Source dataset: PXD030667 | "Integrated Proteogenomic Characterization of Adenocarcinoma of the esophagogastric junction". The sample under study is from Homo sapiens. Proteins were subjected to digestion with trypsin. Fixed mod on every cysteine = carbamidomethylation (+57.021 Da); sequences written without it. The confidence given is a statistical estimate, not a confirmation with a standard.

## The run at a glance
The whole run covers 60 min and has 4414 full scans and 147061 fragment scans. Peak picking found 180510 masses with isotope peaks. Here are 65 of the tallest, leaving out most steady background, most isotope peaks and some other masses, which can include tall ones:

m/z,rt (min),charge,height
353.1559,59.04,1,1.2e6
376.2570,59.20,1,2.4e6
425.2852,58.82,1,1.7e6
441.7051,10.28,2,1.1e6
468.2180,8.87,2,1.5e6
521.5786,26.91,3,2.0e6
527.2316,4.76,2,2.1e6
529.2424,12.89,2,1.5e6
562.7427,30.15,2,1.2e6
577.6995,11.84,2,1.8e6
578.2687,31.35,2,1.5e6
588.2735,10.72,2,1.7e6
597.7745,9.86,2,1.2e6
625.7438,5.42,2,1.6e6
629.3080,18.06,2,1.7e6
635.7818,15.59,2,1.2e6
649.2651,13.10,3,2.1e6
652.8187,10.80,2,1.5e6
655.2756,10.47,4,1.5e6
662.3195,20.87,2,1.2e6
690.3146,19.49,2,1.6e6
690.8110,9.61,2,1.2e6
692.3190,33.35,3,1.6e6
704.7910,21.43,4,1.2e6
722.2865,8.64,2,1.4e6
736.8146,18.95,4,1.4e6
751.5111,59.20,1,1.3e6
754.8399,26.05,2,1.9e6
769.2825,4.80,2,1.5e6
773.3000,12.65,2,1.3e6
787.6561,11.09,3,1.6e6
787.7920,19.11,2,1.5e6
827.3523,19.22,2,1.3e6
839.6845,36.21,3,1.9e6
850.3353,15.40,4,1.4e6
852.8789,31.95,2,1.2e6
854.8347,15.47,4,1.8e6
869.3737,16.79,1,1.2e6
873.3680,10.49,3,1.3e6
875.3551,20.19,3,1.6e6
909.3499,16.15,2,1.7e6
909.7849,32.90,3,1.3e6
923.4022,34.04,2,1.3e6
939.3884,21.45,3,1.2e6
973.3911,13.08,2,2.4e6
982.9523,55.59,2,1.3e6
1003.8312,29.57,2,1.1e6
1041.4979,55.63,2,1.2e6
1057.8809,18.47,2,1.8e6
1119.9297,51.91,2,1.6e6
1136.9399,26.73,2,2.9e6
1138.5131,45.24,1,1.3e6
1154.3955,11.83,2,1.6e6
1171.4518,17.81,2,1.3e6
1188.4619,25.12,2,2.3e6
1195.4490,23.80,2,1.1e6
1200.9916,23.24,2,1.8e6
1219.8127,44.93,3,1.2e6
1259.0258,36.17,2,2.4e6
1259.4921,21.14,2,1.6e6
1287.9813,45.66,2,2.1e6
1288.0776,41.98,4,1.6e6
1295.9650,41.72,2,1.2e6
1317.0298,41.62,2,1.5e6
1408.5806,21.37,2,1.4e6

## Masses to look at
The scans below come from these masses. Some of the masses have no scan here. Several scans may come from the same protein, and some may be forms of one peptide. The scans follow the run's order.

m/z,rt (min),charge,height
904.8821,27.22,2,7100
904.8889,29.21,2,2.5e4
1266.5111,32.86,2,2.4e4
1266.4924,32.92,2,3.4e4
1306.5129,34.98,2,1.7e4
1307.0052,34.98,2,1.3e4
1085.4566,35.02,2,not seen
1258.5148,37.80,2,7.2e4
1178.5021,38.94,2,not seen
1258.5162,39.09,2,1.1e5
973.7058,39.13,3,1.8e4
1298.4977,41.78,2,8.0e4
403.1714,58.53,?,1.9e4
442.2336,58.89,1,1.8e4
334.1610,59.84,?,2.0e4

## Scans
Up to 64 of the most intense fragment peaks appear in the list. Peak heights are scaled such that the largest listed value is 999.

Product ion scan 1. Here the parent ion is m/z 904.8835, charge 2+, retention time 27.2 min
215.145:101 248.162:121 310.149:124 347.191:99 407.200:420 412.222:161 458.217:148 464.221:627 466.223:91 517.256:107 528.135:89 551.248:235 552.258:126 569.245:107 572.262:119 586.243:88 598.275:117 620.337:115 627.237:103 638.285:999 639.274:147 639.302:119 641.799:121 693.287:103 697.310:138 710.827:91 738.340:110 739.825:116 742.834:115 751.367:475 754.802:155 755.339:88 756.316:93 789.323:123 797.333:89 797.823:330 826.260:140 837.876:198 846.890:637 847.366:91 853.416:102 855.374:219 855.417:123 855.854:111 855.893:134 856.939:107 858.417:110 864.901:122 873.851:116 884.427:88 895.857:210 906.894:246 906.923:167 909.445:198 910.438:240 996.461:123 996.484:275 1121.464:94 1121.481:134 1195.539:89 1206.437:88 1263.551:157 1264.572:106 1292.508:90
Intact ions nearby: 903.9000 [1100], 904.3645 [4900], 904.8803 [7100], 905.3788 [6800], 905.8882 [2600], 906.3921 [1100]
Interpreted peaks: y3 = 310.15, y4 = 407.20, b4-H2O = 412.22, y5 = 464.22, b5 = 517.26, y6 = 551.25, y7 = 638.29, y8 = 751.37, y16++ = 797.82, precursor-H3PO4++ = 855.89, y10 = 909.45, y11 = 996.48, y13 = 1292.51
Rank 1: TLSQSS[+79.9663]ESGTLSSGPPGH
Estimated confidence: 90%
Also possible: n/a

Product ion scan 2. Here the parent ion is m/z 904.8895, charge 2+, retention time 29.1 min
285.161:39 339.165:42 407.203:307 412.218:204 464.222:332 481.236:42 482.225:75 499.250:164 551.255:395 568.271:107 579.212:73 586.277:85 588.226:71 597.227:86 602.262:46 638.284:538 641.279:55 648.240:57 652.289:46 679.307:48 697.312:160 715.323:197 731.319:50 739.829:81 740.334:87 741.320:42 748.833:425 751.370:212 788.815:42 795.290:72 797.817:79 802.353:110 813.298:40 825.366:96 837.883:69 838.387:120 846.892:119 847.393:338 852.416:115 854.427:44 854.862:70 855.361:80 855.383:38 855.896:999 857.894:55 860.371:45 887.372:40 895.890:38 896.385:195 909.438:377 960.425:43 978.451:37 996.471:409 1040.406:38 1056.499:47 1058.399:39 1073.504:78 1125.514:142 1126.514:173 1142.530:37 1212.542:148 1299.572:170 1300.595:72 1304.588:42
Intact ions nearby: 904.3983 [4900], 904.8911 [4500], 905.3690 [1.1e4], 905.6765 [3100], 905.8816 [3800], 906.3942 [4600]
Same precursor as scan 1, but 2 min later. A modification may sit on another residue here, which would move the fragments between the two sites. Recurring here: scan 1's y4, y5, y6, y7, y8, y10, y11 and y16++.
Interpreted peaks: int SGPP = 339.17, y4 = 407.20, b4-H3PO4 = 412.22, y5 = 464.22, b5-H3PO4 = 499.25, y6 = 551.26, b5-H2O = 579.21, b6-H3PO4 = 586.28, b5 = 597.23, y7 = 638.28, b7-H3PO4 = 715.32, y16-H3PO4++ = 748.83, y8 = 751.37, y16-H2O++ = 788.82, b7-H2O = 795.29, y16++ = 797.82, b8-H3PO4 = 802.35, b7 = 813.30, y9 = 852.42, precursor-H3PO4++ = 855.90, y10 = 909.44, b10-H3PO4 = 960.43, y11-H2O = 978.45, y11 = 996.47, b10 = 1058.40, b11-H3PO4 = 1073.50, y12 = 1125.51, y12 M+1 = 1126.51, y13 = 1212.54, y14 = 1299.57, b14-H3PO4 = 1304.59
Rank 1: TLS[+79.9663]QSSESGTLSSGPPGH
Estimated confidence: 95%
Also possible: n/a

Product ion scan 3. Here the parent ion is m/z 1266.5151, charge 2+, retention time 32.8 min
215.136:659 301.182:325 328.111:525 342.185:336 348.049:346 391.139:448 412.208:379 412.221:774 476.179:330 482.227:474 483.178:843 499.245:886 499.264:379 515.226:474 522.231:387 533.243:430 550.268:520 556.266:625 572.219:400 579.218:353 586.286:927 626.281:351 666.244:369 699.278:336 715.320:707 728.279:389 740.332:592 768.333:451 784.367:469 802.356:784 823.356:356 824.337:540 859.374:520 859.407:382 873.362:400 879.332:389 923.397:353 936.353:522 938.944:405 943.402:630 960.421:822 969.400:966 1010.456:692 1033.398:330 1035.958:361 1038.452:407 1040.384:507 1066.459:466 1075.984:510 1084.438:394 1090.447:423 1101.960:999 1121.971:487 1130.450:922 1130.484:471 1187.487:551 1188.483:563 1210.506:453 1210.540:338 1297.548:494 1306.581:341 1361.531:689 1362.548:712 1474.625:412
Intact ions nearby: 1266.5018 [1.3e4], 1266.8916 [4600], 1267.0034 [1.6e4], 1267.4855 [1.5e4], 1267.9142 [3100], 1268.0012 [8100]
Against scan 2, the neutral mass is about 723.25 Da heavier. Shifted by that mass: scan 2's y4 to 1130.45 (y10 here), y5 to 1187.49 (y11 here), y7 to 1361.53 (y13 here), y8 to 1474.63 (y14 here).
Interpreted peaks: b2 = 215.14, b4-H3PO4 = 412.22, y4-H2O = 476.18, b5-H3PO4 = 499.25, b5-H2O = 579.22, b6-H3PO4 = 586.29, b6-H2O = 666.24, b7-H3PO4 = 715.32, b8-H3PO4 = 802.36, b9-H3PO4 = 859.37, y7 = 879.33, y8 = 936.35, b10-H3PO4 = 960.42, y9-CH4SO = 969.40, y9 = 1033.40, b10-H2O = 1040.38, y10-CH4SO = 1066.46, b21++ = 1084.44, y10 = 1130.45, y11 = 1187.49, y11 M+1 = 1188.48, y12-CH4SO = 1210.51, y13 = 1361.53, y14 = 1474.63
Rank 1: TLS[+79.9663]QSSESGTLSSGPPGHTM[+15.9949]EVSC
Estimated confidence: 50%
Also possible: T[+79.9663]LSQSSESGTLSSGPPGHTM[+15.9949]EVSC (20%); TLSQS[+79.9663]SESGTLSSGPPGHTM[+15.9949]EVSC (15%); TLSQSS[+79.9663]ESGTLSSGPPGHTM[+15.9949]EVSC (10%)

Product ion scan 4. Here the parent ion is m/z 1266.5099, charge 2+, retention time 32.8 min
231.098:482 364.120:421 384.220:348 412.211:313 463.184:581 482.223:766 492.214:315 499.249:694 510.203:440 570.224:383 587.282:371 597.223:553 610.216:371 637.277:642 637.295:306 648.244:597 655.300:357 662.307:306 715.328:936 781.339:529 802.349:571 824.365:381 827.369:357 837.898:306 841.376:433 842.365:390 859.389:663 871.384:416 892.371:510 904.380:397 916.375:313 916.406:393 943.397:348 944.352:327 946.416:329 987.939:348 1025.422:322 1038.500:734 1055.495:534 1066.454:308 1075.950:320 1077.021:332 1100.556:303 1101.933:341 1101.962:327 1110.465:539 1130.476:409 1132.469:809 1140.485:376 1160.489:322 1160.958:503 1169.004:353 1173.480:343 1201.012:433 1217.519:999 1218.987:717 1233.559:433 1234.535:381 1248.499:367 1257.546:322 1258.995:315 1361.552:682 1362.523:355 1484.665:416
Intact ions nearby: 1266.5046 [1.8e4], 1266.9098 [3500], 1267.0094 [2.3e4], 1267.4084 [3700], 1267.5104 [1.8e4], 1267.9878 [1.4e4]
Interpreted peaks: b3-H2O = 364.12, b4-H3PO4 = 412.21, b5-H3PO4 = 499.25, b4 = 510.20, b5 = 597.22, int PPGHTM[+15.9949] = 637.28, b7-H3PO4 = 715.33, b8-H3PO4 = 802.35, b9-H3PO4 = 859.39, b19++ = 946.42, y21++ = 1075.95, y22-H2O++ = 1110.47, y10 = 1130.48, b23-NH3++ = 1169.00, precursor-H3PO4++ = 1217.52, y13 = 1361.55
Rank 1: T[+79.9663]LSQSSESGTLSSGPPGHTM[+15.9949]EVSC
Estimated confidence: 35%
Also possible: TLS[+79.9663]QSSESGTLSSGPPGHTM[+15.9949]EVSC (20%); TLSQS[+79.9663]SESGTLSSGPPGHTM[+15.9949]EVSC (15%); TLSQSSES[+79.9663]GTLSSGPPGHTM[+15.9949]EVSC (10%)

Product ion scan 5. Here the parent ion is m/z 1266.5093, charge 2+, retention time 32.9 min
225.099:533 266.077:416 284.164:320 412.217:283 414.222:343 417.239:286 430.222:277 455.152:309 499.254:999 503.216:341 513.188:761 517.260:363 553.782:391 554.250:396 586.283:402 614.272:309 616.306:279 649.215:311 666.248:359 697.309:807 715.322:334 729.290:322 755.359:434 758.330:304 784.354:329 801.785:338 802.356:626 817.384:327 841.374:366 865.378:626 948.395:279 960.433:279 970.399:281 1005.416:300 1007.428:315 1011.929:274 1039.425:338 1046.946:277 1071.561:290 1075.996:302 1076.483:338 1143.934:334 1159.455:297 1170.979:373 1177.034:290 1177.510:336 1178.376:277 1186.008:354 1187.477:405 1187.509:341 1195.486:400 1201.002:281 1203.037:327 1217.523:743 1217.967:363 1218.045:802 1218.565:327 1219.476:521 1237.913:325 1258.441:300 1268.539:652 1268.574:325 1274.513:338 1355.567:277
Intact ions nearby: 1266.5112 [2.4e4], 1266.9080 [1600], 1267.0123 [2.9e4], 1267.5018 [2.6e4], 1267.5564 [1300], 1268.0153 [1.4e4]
Interpreted peaks: y2 = 266.08, b3-H2O = 284.16, b4-H2O = 412.22, b4 = 430.22, b5-H2O = 499.25, b5 = 517.26, b6-H3PO4 = 586.28, b6-H2O = 666.25, b7-H3PO4 = 715.32, b8-H3PO4 = 802.36, b10-H3PO4 = 960.43, y22++ = 1159.46, b23++ = 1177.51, y11 = 1187.48, precursor-H3PO4++ = 1217.52, y12 = 1274.51
Rank 1: TLSQSS[+79.9663]ESGTLSSGPPGHTM[+15.9949]EVSC
Estimated confidence: 40%
Also possible: TLSQSSES[+79.9663]GTLSSGPPGHTM[+15.9949]EVSC (15%); TLSQSSESGT[+79.9663]LSSGPPGHTM[+15.9949]EVSC (10%); TLSQSSESGTLS[+79.9663]SGPPGHTM[+15.9949]EVSC (10%)

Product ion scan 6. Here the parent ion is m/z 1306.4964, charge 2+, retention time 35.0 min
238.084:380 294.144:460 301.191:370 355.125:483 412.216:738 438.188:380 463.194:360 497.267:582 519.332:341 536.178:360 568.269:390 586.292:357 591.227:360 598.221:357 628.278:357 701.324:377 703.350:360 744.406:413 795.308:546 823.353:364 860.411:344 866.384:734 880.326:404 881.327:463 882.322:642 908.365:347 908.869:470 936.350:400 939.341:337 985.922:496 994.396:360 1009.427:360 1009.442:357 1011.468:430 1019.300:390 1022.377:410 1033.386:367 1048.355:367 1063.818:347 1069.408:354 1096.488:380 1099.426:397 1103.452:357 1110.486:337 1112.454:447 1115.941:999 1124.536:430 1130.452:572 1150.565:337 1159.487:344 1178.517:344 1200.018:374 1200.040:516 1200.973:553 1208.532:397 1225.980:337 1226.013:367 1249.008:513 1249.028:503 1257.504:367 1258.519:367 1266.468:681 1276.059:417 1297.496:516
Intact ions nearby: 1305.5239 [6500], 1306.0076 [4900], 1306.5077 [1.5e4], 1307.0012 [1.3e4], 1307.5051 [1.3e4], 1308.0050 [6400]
Interpreted peaks: b4-H3PO4 = 412.22, b6-H3PO4 = 586.29, b8-H3PO4 = 882.32, y8 = 936.35, b9-H3PO4 = 939.34, b9-H2O = 1019.30, y10-H2O = 1112.45, y21++ = 1115.94, y10 = 1130.45, precursor-H3PO4++ = 1257.50, precursor-H2O++ = 1297.50
Rank 1: T[+79.9663]LSQSSES[+79.9663]GTLSSGPPGHTM[+15.9949]EVSC
Estimated confidence: 10%
Also possible: TLS[+79.9663]QSSES[+79.9663]GTLSSGPPGHTM[+15.9949]EVSC (10%); TLS[+79.9663]QSSESGTLS[+79.9663]SGPPGHTM[+15.9949]EVSC (5%); TLSQS[+79.9663]SES[+79.9663]GTLSSGPPGHTM[+15.9949]EVSC (5%)

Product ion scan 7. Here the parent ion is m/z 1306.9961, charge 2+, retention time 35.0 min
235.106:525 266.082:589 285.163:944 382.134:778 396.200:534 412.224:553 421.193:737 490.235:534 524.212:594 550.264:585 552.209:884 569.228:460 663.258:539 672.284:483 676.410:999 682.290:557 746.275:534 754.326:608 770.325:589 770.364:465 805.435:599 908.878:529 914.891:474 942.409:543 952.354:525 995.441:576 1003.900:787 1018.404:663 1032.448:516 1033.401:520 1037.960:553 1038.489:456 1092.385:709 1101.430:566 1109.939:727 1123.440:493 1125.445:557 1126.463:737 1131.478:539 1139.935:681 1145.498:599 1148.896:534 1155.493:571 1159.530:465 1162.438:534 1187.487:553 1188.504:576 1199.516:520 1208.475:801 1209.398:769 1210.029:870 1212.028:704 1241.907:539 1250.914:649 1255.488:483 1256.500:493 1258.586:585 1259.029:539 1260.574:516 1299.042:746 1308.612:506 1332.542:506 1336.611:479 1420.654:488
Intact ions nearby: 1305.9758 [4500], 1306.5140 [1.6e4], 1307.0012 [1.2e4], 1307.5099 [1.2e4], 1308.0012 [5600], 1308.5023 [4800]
Interpreted peaks: y2 = 266.08, b3 = 382.13, b4-H3PO4 = 412.22, y13-H3PO4++ = 672.28, y9 = 1033.40, y11 = 1187.49, b23-H2O++ = 1208.48, y12-H3PO4 = 1256.50
Rank 1: TLS[+79.9663]QSSESGTLSS[+79.9663]GPPGHTM[+15.9949]EVSC at M+1
Estimated confidence: 10%
Also possible: TLSQSSESGT[+79.9663]LSS[+79.9663]GPPGHTM[+15.9949]EVSC at M+1 (10%); TLSQSSESGTLS[+79.9663]S[+79.9663]GPPGHTM[+15.9949]EVSC at M+1 (5%); TLSQSSES[+79.9663]GTLSS[+79.9663]GPPGHTM[+15.9949]EVSC at M+1 (5%)

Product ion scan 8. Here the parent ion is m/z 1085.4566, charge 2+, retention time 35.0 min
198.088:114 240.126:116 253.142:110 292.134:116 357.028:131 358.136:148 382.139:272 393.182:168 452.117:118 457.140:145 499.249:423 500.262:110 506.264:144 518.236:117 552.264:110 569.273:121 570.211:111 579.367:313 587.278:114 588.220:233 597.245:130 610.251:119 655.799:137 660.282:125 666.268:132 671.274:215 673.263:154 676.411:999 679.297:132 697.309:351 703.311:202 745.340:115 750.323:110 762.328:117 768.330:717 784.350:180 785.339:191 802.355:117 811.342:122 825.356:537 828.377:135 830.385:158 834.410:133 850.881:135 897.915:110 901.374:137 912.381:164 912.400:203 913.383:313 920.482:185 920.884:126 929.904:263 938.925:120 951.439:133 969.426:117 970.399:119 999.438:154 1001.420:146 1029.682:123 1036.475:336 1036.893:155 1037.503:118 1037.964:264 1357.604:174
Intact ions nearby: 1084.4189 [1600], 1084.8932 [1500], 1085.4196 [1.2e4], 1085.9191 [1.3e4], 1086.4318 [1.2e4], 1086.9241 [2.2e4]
Interpreted peaks: b3 = 382.14, b5-H3PO4 = 499.25, y6 = 671.27, y14++ = 679.30, y7-H2O = 750.32, y7 = 768.33, b8-H3PO4 = 802.36, y8 = 825.36, y9 = 912.38, y19-NH3++ = 929.90, y10 = 999.44, precursor-H3PO4++ = 1036.48, y14 = 1357.60
Rank 1: T[+79.9663]LSQSSESGTLSSGPPGHTME
Estimated confidence: 35%
Also possible: TLS[+79.9663]QSSESGTLSSGPPGHTME (35%); TLSQS[+79.9663]SESGTLSSGPPGHTME (15%)

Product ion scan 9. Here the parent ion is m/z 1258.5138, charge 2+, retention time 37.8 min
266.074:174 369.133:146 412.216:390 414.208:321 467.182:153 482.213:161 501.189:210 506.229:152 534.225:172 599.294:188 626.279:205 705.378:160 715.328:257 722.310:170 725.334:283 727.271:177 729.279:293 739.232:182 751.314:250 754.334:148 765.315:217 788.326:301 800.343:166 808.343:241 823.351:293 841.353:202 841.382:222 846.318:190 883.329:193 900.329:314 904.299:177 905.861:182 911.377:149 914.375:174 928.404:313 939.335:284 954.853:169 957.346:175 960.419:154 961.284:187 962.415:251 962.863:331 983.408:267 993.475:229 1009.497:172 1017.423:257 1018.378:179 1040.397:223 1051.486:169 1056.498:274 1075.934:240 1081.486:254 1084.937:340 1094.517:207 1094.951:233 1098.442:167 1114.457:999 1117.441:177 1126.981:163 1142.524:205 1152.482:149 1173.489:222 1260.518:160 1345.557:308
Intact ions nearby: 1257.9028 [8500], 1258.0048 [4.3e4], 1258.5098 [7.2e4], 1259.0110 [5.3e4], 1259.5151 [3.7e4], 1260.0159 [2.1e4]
Interpreted peaks: y2 = 266.07, b4-H2O = 412.22, b7-H3PO4 = 715.33, b8 = 900.33, b9-H2O = 939.34, b9 = 957.35, b10-H3PO4 = 960.42, y9 = 1017.42, b10-H2O = 1040.40, y10 = 1114.46, b22-NH3++ = 1117.44, b13 = 1345.56
Rank 1: TLSQSS[+79.9663]ESGTLSSGPPGHTMEVSC
Estimated confidence: 25%
Also possible: TLSQSSES[+79.9663]GTLSSGPPGHTMEVSC (20%); TLS[+79.9663]QSSESGTLSSGPPGHTMEVSC (15%); T[+79.9663]LSQSSESGTLSSGPPGHTMEVSC (10%)

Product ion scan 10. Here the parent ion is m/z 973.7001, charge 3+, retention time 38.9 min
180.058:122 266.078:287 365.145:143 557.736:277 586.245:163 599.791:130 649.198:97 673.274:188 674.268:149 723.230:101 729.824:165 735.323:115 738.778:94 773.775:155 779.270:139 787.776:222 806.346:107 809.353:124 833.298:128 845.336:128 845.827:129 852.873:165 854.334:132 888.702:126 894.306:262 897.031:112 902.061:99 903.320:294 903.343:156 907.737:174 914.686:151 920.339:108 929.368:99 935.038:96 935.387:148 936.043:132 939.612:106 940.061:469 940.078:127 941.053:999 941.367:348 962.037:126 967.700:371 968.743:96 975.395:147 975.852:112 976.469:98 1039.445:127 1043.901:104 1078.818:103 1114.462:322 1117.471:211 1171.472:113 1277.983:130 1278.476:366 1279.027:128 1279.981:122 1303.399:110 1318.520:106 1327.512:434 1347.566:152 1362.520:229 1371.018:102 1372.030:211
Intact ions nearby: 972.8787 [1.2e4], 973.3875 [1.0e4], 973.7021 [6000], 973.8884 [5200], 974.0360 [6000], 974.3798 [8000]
Interpreted peaks: y2 = 266.08, y3 = 365.15, y10++ = 557.74, y11++ = 586.25, y13++ = 673.27, y14++ = 729.82, b6-H3PO4 = 735.32, b13-H3PO4++ = 738.78, b13-NH3++ = 779.27, b13++ = 787.78, b6 = 833.30, y7-H2O = 845.34, b16-H3PO4++ = 854.33, b16-H2O++ = 894.31, b16++ = 903.32, b7 = 920.34, precursor-H3PO4+++ = 941.05, precursor-H2O+++ = 967.70, y20++ = 1043.90, y10 = 1114.46, y11 = 1171.47, b23++ = 1277.98, b23++ M+1 = 1278.48, b10 = 1303.40, b24-H2O++ = 1318.52, b24++ = 1327.51, b25-NH3++ = 1362.52, b25++ = 1371.02
Rank 1: S[+79.9663]RTLS[+79.9663]QSS[+79.9663]ESGTLSSGPPGHTMEVSC
Estimated confidence: 35%
Also possible: S[+79.9663]RT[+79.9663]LSQSS[+79.9663]ESGTLSSGPPGHTMEVSC (20%); SRT[+79.9663]LS[+79.9663]QSS[+79.9663]ESGTLSSGPPGHTMEVSC (15%); S[+79.9663]RT[+79.9663]LSQS[+79.9663]SESGTLSSGPPGHTMEVSC (10%)

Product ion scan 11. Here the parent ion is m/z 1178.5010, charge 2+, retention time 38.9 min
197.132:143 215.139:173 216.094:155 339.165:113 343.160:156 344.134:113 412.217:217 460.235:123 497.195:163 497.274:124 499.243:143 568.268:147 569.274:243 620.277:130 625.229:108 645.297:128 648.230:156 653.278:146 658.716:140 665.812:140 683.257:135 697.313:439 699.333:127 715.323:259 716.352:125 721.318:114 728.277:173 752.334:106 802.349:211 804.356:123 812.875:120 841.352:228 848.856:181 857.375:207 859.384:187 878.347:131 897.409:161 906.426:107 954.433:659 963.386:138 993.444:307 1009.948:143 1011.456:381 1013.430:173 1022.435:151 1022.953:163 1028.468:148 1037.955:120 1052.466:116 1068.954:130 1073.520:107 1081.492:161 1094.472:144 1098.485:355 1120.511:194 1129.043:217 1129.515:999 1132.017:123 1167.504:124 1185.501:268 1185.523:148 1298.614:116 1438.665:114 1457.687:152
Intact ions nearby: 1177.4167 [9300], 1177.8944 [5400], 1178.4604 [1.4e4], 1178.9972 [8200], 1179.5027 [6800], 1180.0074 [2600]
Interpreted peaks: b2-H2O = 197.13, b2 = 215.14, int SGPP = 339.17, b4-H2O = 412.22, b5-H2O = 499.24, b7-H2O = 715.32, b8-H3PO4 = 802.35, y8 = 857.38, b9-H3PO4 = 859.38, b19-H3PO4++ = 897.41, y9 = 954.43, y10-H2O = 993.44, y10 = 1011.46, y21-H3PO4++ = 1022.44, b11-H3PO4 = 1073.52, y11 = 1098.49, precursor-H3PO4++ = 1129.52, y12-H2O = 1167.50, y12 = 1185.52, y13 = 1298.61, y15-H2O = 1438.67
Rank 1: TLSQSSES[+79.9663]GTLSSGPPGHTMEVS
Estimated confidence: 25%
Also possible: TLS[+79.9663]QSSESGTLSSGPPGHTMEVS (20%); TLSQS[+79.9663]SESGTLSSGPPGHTMEVS (15%); TLSQSS[+79.9663]ESGTLSSGPPGHTMEVS (15%)

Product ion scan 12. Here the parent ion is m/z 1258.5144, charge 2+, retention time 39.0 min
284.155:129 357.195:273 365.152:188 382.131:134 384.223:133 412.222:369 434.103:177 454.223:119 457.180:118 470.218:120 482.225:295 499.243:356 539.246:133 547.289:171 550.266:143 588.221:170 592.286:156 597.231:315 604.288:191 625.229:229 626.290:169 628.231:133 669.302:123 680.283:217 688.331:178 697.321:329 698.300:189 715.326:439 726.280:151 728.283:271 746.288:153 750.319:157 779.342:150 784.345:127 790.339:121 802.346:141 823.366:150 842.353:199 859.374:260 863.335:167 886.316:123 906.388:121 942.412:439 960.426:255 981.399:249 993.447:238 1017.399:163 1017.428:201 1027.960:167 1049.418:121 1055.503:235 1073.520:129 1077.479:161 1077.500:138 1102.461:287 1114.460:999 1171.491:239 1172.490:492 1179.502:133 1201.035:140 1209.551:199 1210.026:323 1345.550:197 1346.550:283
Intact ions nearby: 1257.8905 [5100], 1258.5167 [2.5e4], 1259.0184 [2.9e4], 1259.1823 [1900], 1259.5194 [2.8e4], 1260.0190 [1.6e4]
Interpreted peaks: b3-H3PO4 = 284.16, y3 = 365.15, b3 = 382.13, b4-H3PO4 = 412.22, b5-H3PO4 = 499.24, b5 = 597.23, y5 = 625.23, b7-H3PO4 = 715.33, y6 = 726.28, b8-H3PO4 = 802.35, b9-H3PO4 = 859.37, y7 = 863.34, y19++ = 960.43, y9 = 1017.40, b11-H3PO4 = 1073.52, y22-H3PO4++ = 1102.46, y10 = 1114.46, b11 = 1171.49, precursor-H3PO4++ = 1209.55, b13 = 1345.55, b13 M+1 = 1346.55
Rank 1: TLS[+79.9663]QSSESGTLSSGPPGHTMEVSC
Estimated confidence: 60%
Also possible: T[+79.9663]LSQSSESGTLSSGPPGHTMEVSC (25%); TLSQSSES[+79.9663]GTLSSGPPGHTMEVSC (5%)

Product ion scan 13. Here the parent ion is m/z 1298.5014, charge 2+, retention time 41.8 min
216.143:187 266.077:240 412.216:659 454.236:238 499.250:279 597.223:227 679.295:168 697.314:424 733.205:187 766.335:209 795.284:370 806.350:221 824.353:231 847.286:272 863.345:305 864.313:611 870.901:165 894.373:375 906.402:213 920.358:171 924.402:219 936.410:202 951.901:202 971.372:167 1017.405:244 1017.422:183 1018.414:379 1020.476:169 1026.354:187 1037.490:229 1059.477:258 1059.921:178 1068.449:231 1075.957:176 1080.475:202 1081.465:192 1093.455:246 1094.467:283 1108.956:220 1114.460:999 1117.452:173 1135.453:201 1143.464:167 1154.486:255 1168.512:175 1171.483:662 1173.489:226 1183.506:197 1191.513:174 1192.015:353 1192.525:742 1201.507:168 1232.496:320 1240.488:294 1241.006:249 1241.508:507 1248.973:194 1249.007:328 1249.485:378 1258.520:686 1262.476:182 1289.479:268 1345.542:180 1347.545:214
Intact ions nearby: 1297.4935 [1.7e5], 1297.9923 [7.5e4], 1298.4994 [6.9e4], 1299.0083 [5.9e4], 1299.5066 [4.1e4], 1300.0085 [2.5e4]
Interpreted peaks: y2 = 266.08, b4-H3PO4 = 412.22, b5-H3PO4 = 499.25, b5 = 597.22, b7-H3PO4 = 795.28, y7 = 863.35, y8 = 920.36, y9 = 1017.41, y10 = 1114.46, y11 = 1171.48, b12-H3PO4 = 1240.49, precursor-H3PO4++ = 1249.49, y12 = 1258.52, precursor-H2O++ = 1289.48, y13 = 1345.54
Rank 1: TLS[+79.9663]QSS[+79.9663]ESGTLSSGPPGHTMEVSC
Estimated confidence: 25%
Also possible: T[+79.9663]LSQSS[+79.9663]ESGTLSSGPPGHTMEVSC (15%); TLS[+79.9663]QSSESGT[+79.9663]LSSGPPGHTMEVSC (15%); TLS[+79.9663]QSSES[+79.9663]GTLSSGPPGHTMEVSC (10%)

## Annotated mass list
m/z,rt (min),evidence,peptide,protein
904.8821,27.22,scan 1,TLSQSS[+79.9663]ESGTLSSGPPGH,NDRG2
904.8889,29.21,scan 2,TLS[+79.9663]QSSESGTLSSGPPGH,NDRG2
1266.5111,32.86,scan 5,TLSQSS[+79.9663]ESGTLSSGPPGHTM[+15.9949]EVSC (only a guess),"NDRG2, if the peptide is right"
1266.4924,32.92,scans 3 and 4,TLS[+79.9663]QSSESGTLSSGPPGHTM[+15.9949]EVSC (site uncertain),NDRG2
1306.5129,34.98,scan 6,T[+79.9663]LSQSSES[+79.9663]GTLSSGPPGHTM[+15.9949]EVSC (only a guess),"NDRG2, if the peptide is right"
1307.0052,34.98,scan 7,TLS[+79.9663]QSSESGTLSS[+79.9663]GPPGHTM[+15.9949]EVSC at M+1 (only a guess),"NDRG2, if the peptide is right"
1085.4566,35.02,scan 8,T[+79.9663]LSQSSESGTLSSGPPGHTME (site uncertain),NDRG2
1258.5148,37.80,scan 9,TLSQSS[+79.9663]ESGTLSSGPPGHTMEVSC (only a guess),"NDRG2, if the peptide is right"
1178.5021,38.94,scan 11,TLSQSSES[+79.9663]GTLSSGPPGHTMEVS (only a guess),"NDRG2, if the peptide is right"
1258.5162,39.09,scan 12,TLS[+79.9663]QSSESGTLSSGPPGHTMEVSC (site uncertain),NDRG2
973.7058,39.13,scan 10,S[+79.9663]RTLS[+79.9663]QSS[+79.9663]ESGTLSSGPPGHTMEVSC (only a guess),"NDRG2, if the peptide is right"
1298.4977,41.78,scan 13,TLS[+79.9663]QSS[+79.9663]ESGTLSSGPPGHTMEVSC (only a guess),"NDRG2, if the peptide is right"
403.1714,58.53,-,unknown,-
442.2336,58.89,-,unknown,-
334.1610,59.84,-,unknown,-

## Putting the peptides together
- Scans 1, 2, 3, 8 and 12: 3 peptides of Protein NDRG2 (NDRG2, Q9UN36). These scans cover residues 348-371 of its 371 residues. Scans 4, 5, 6, 7, 9, 10, 11 and 13 may belong here too.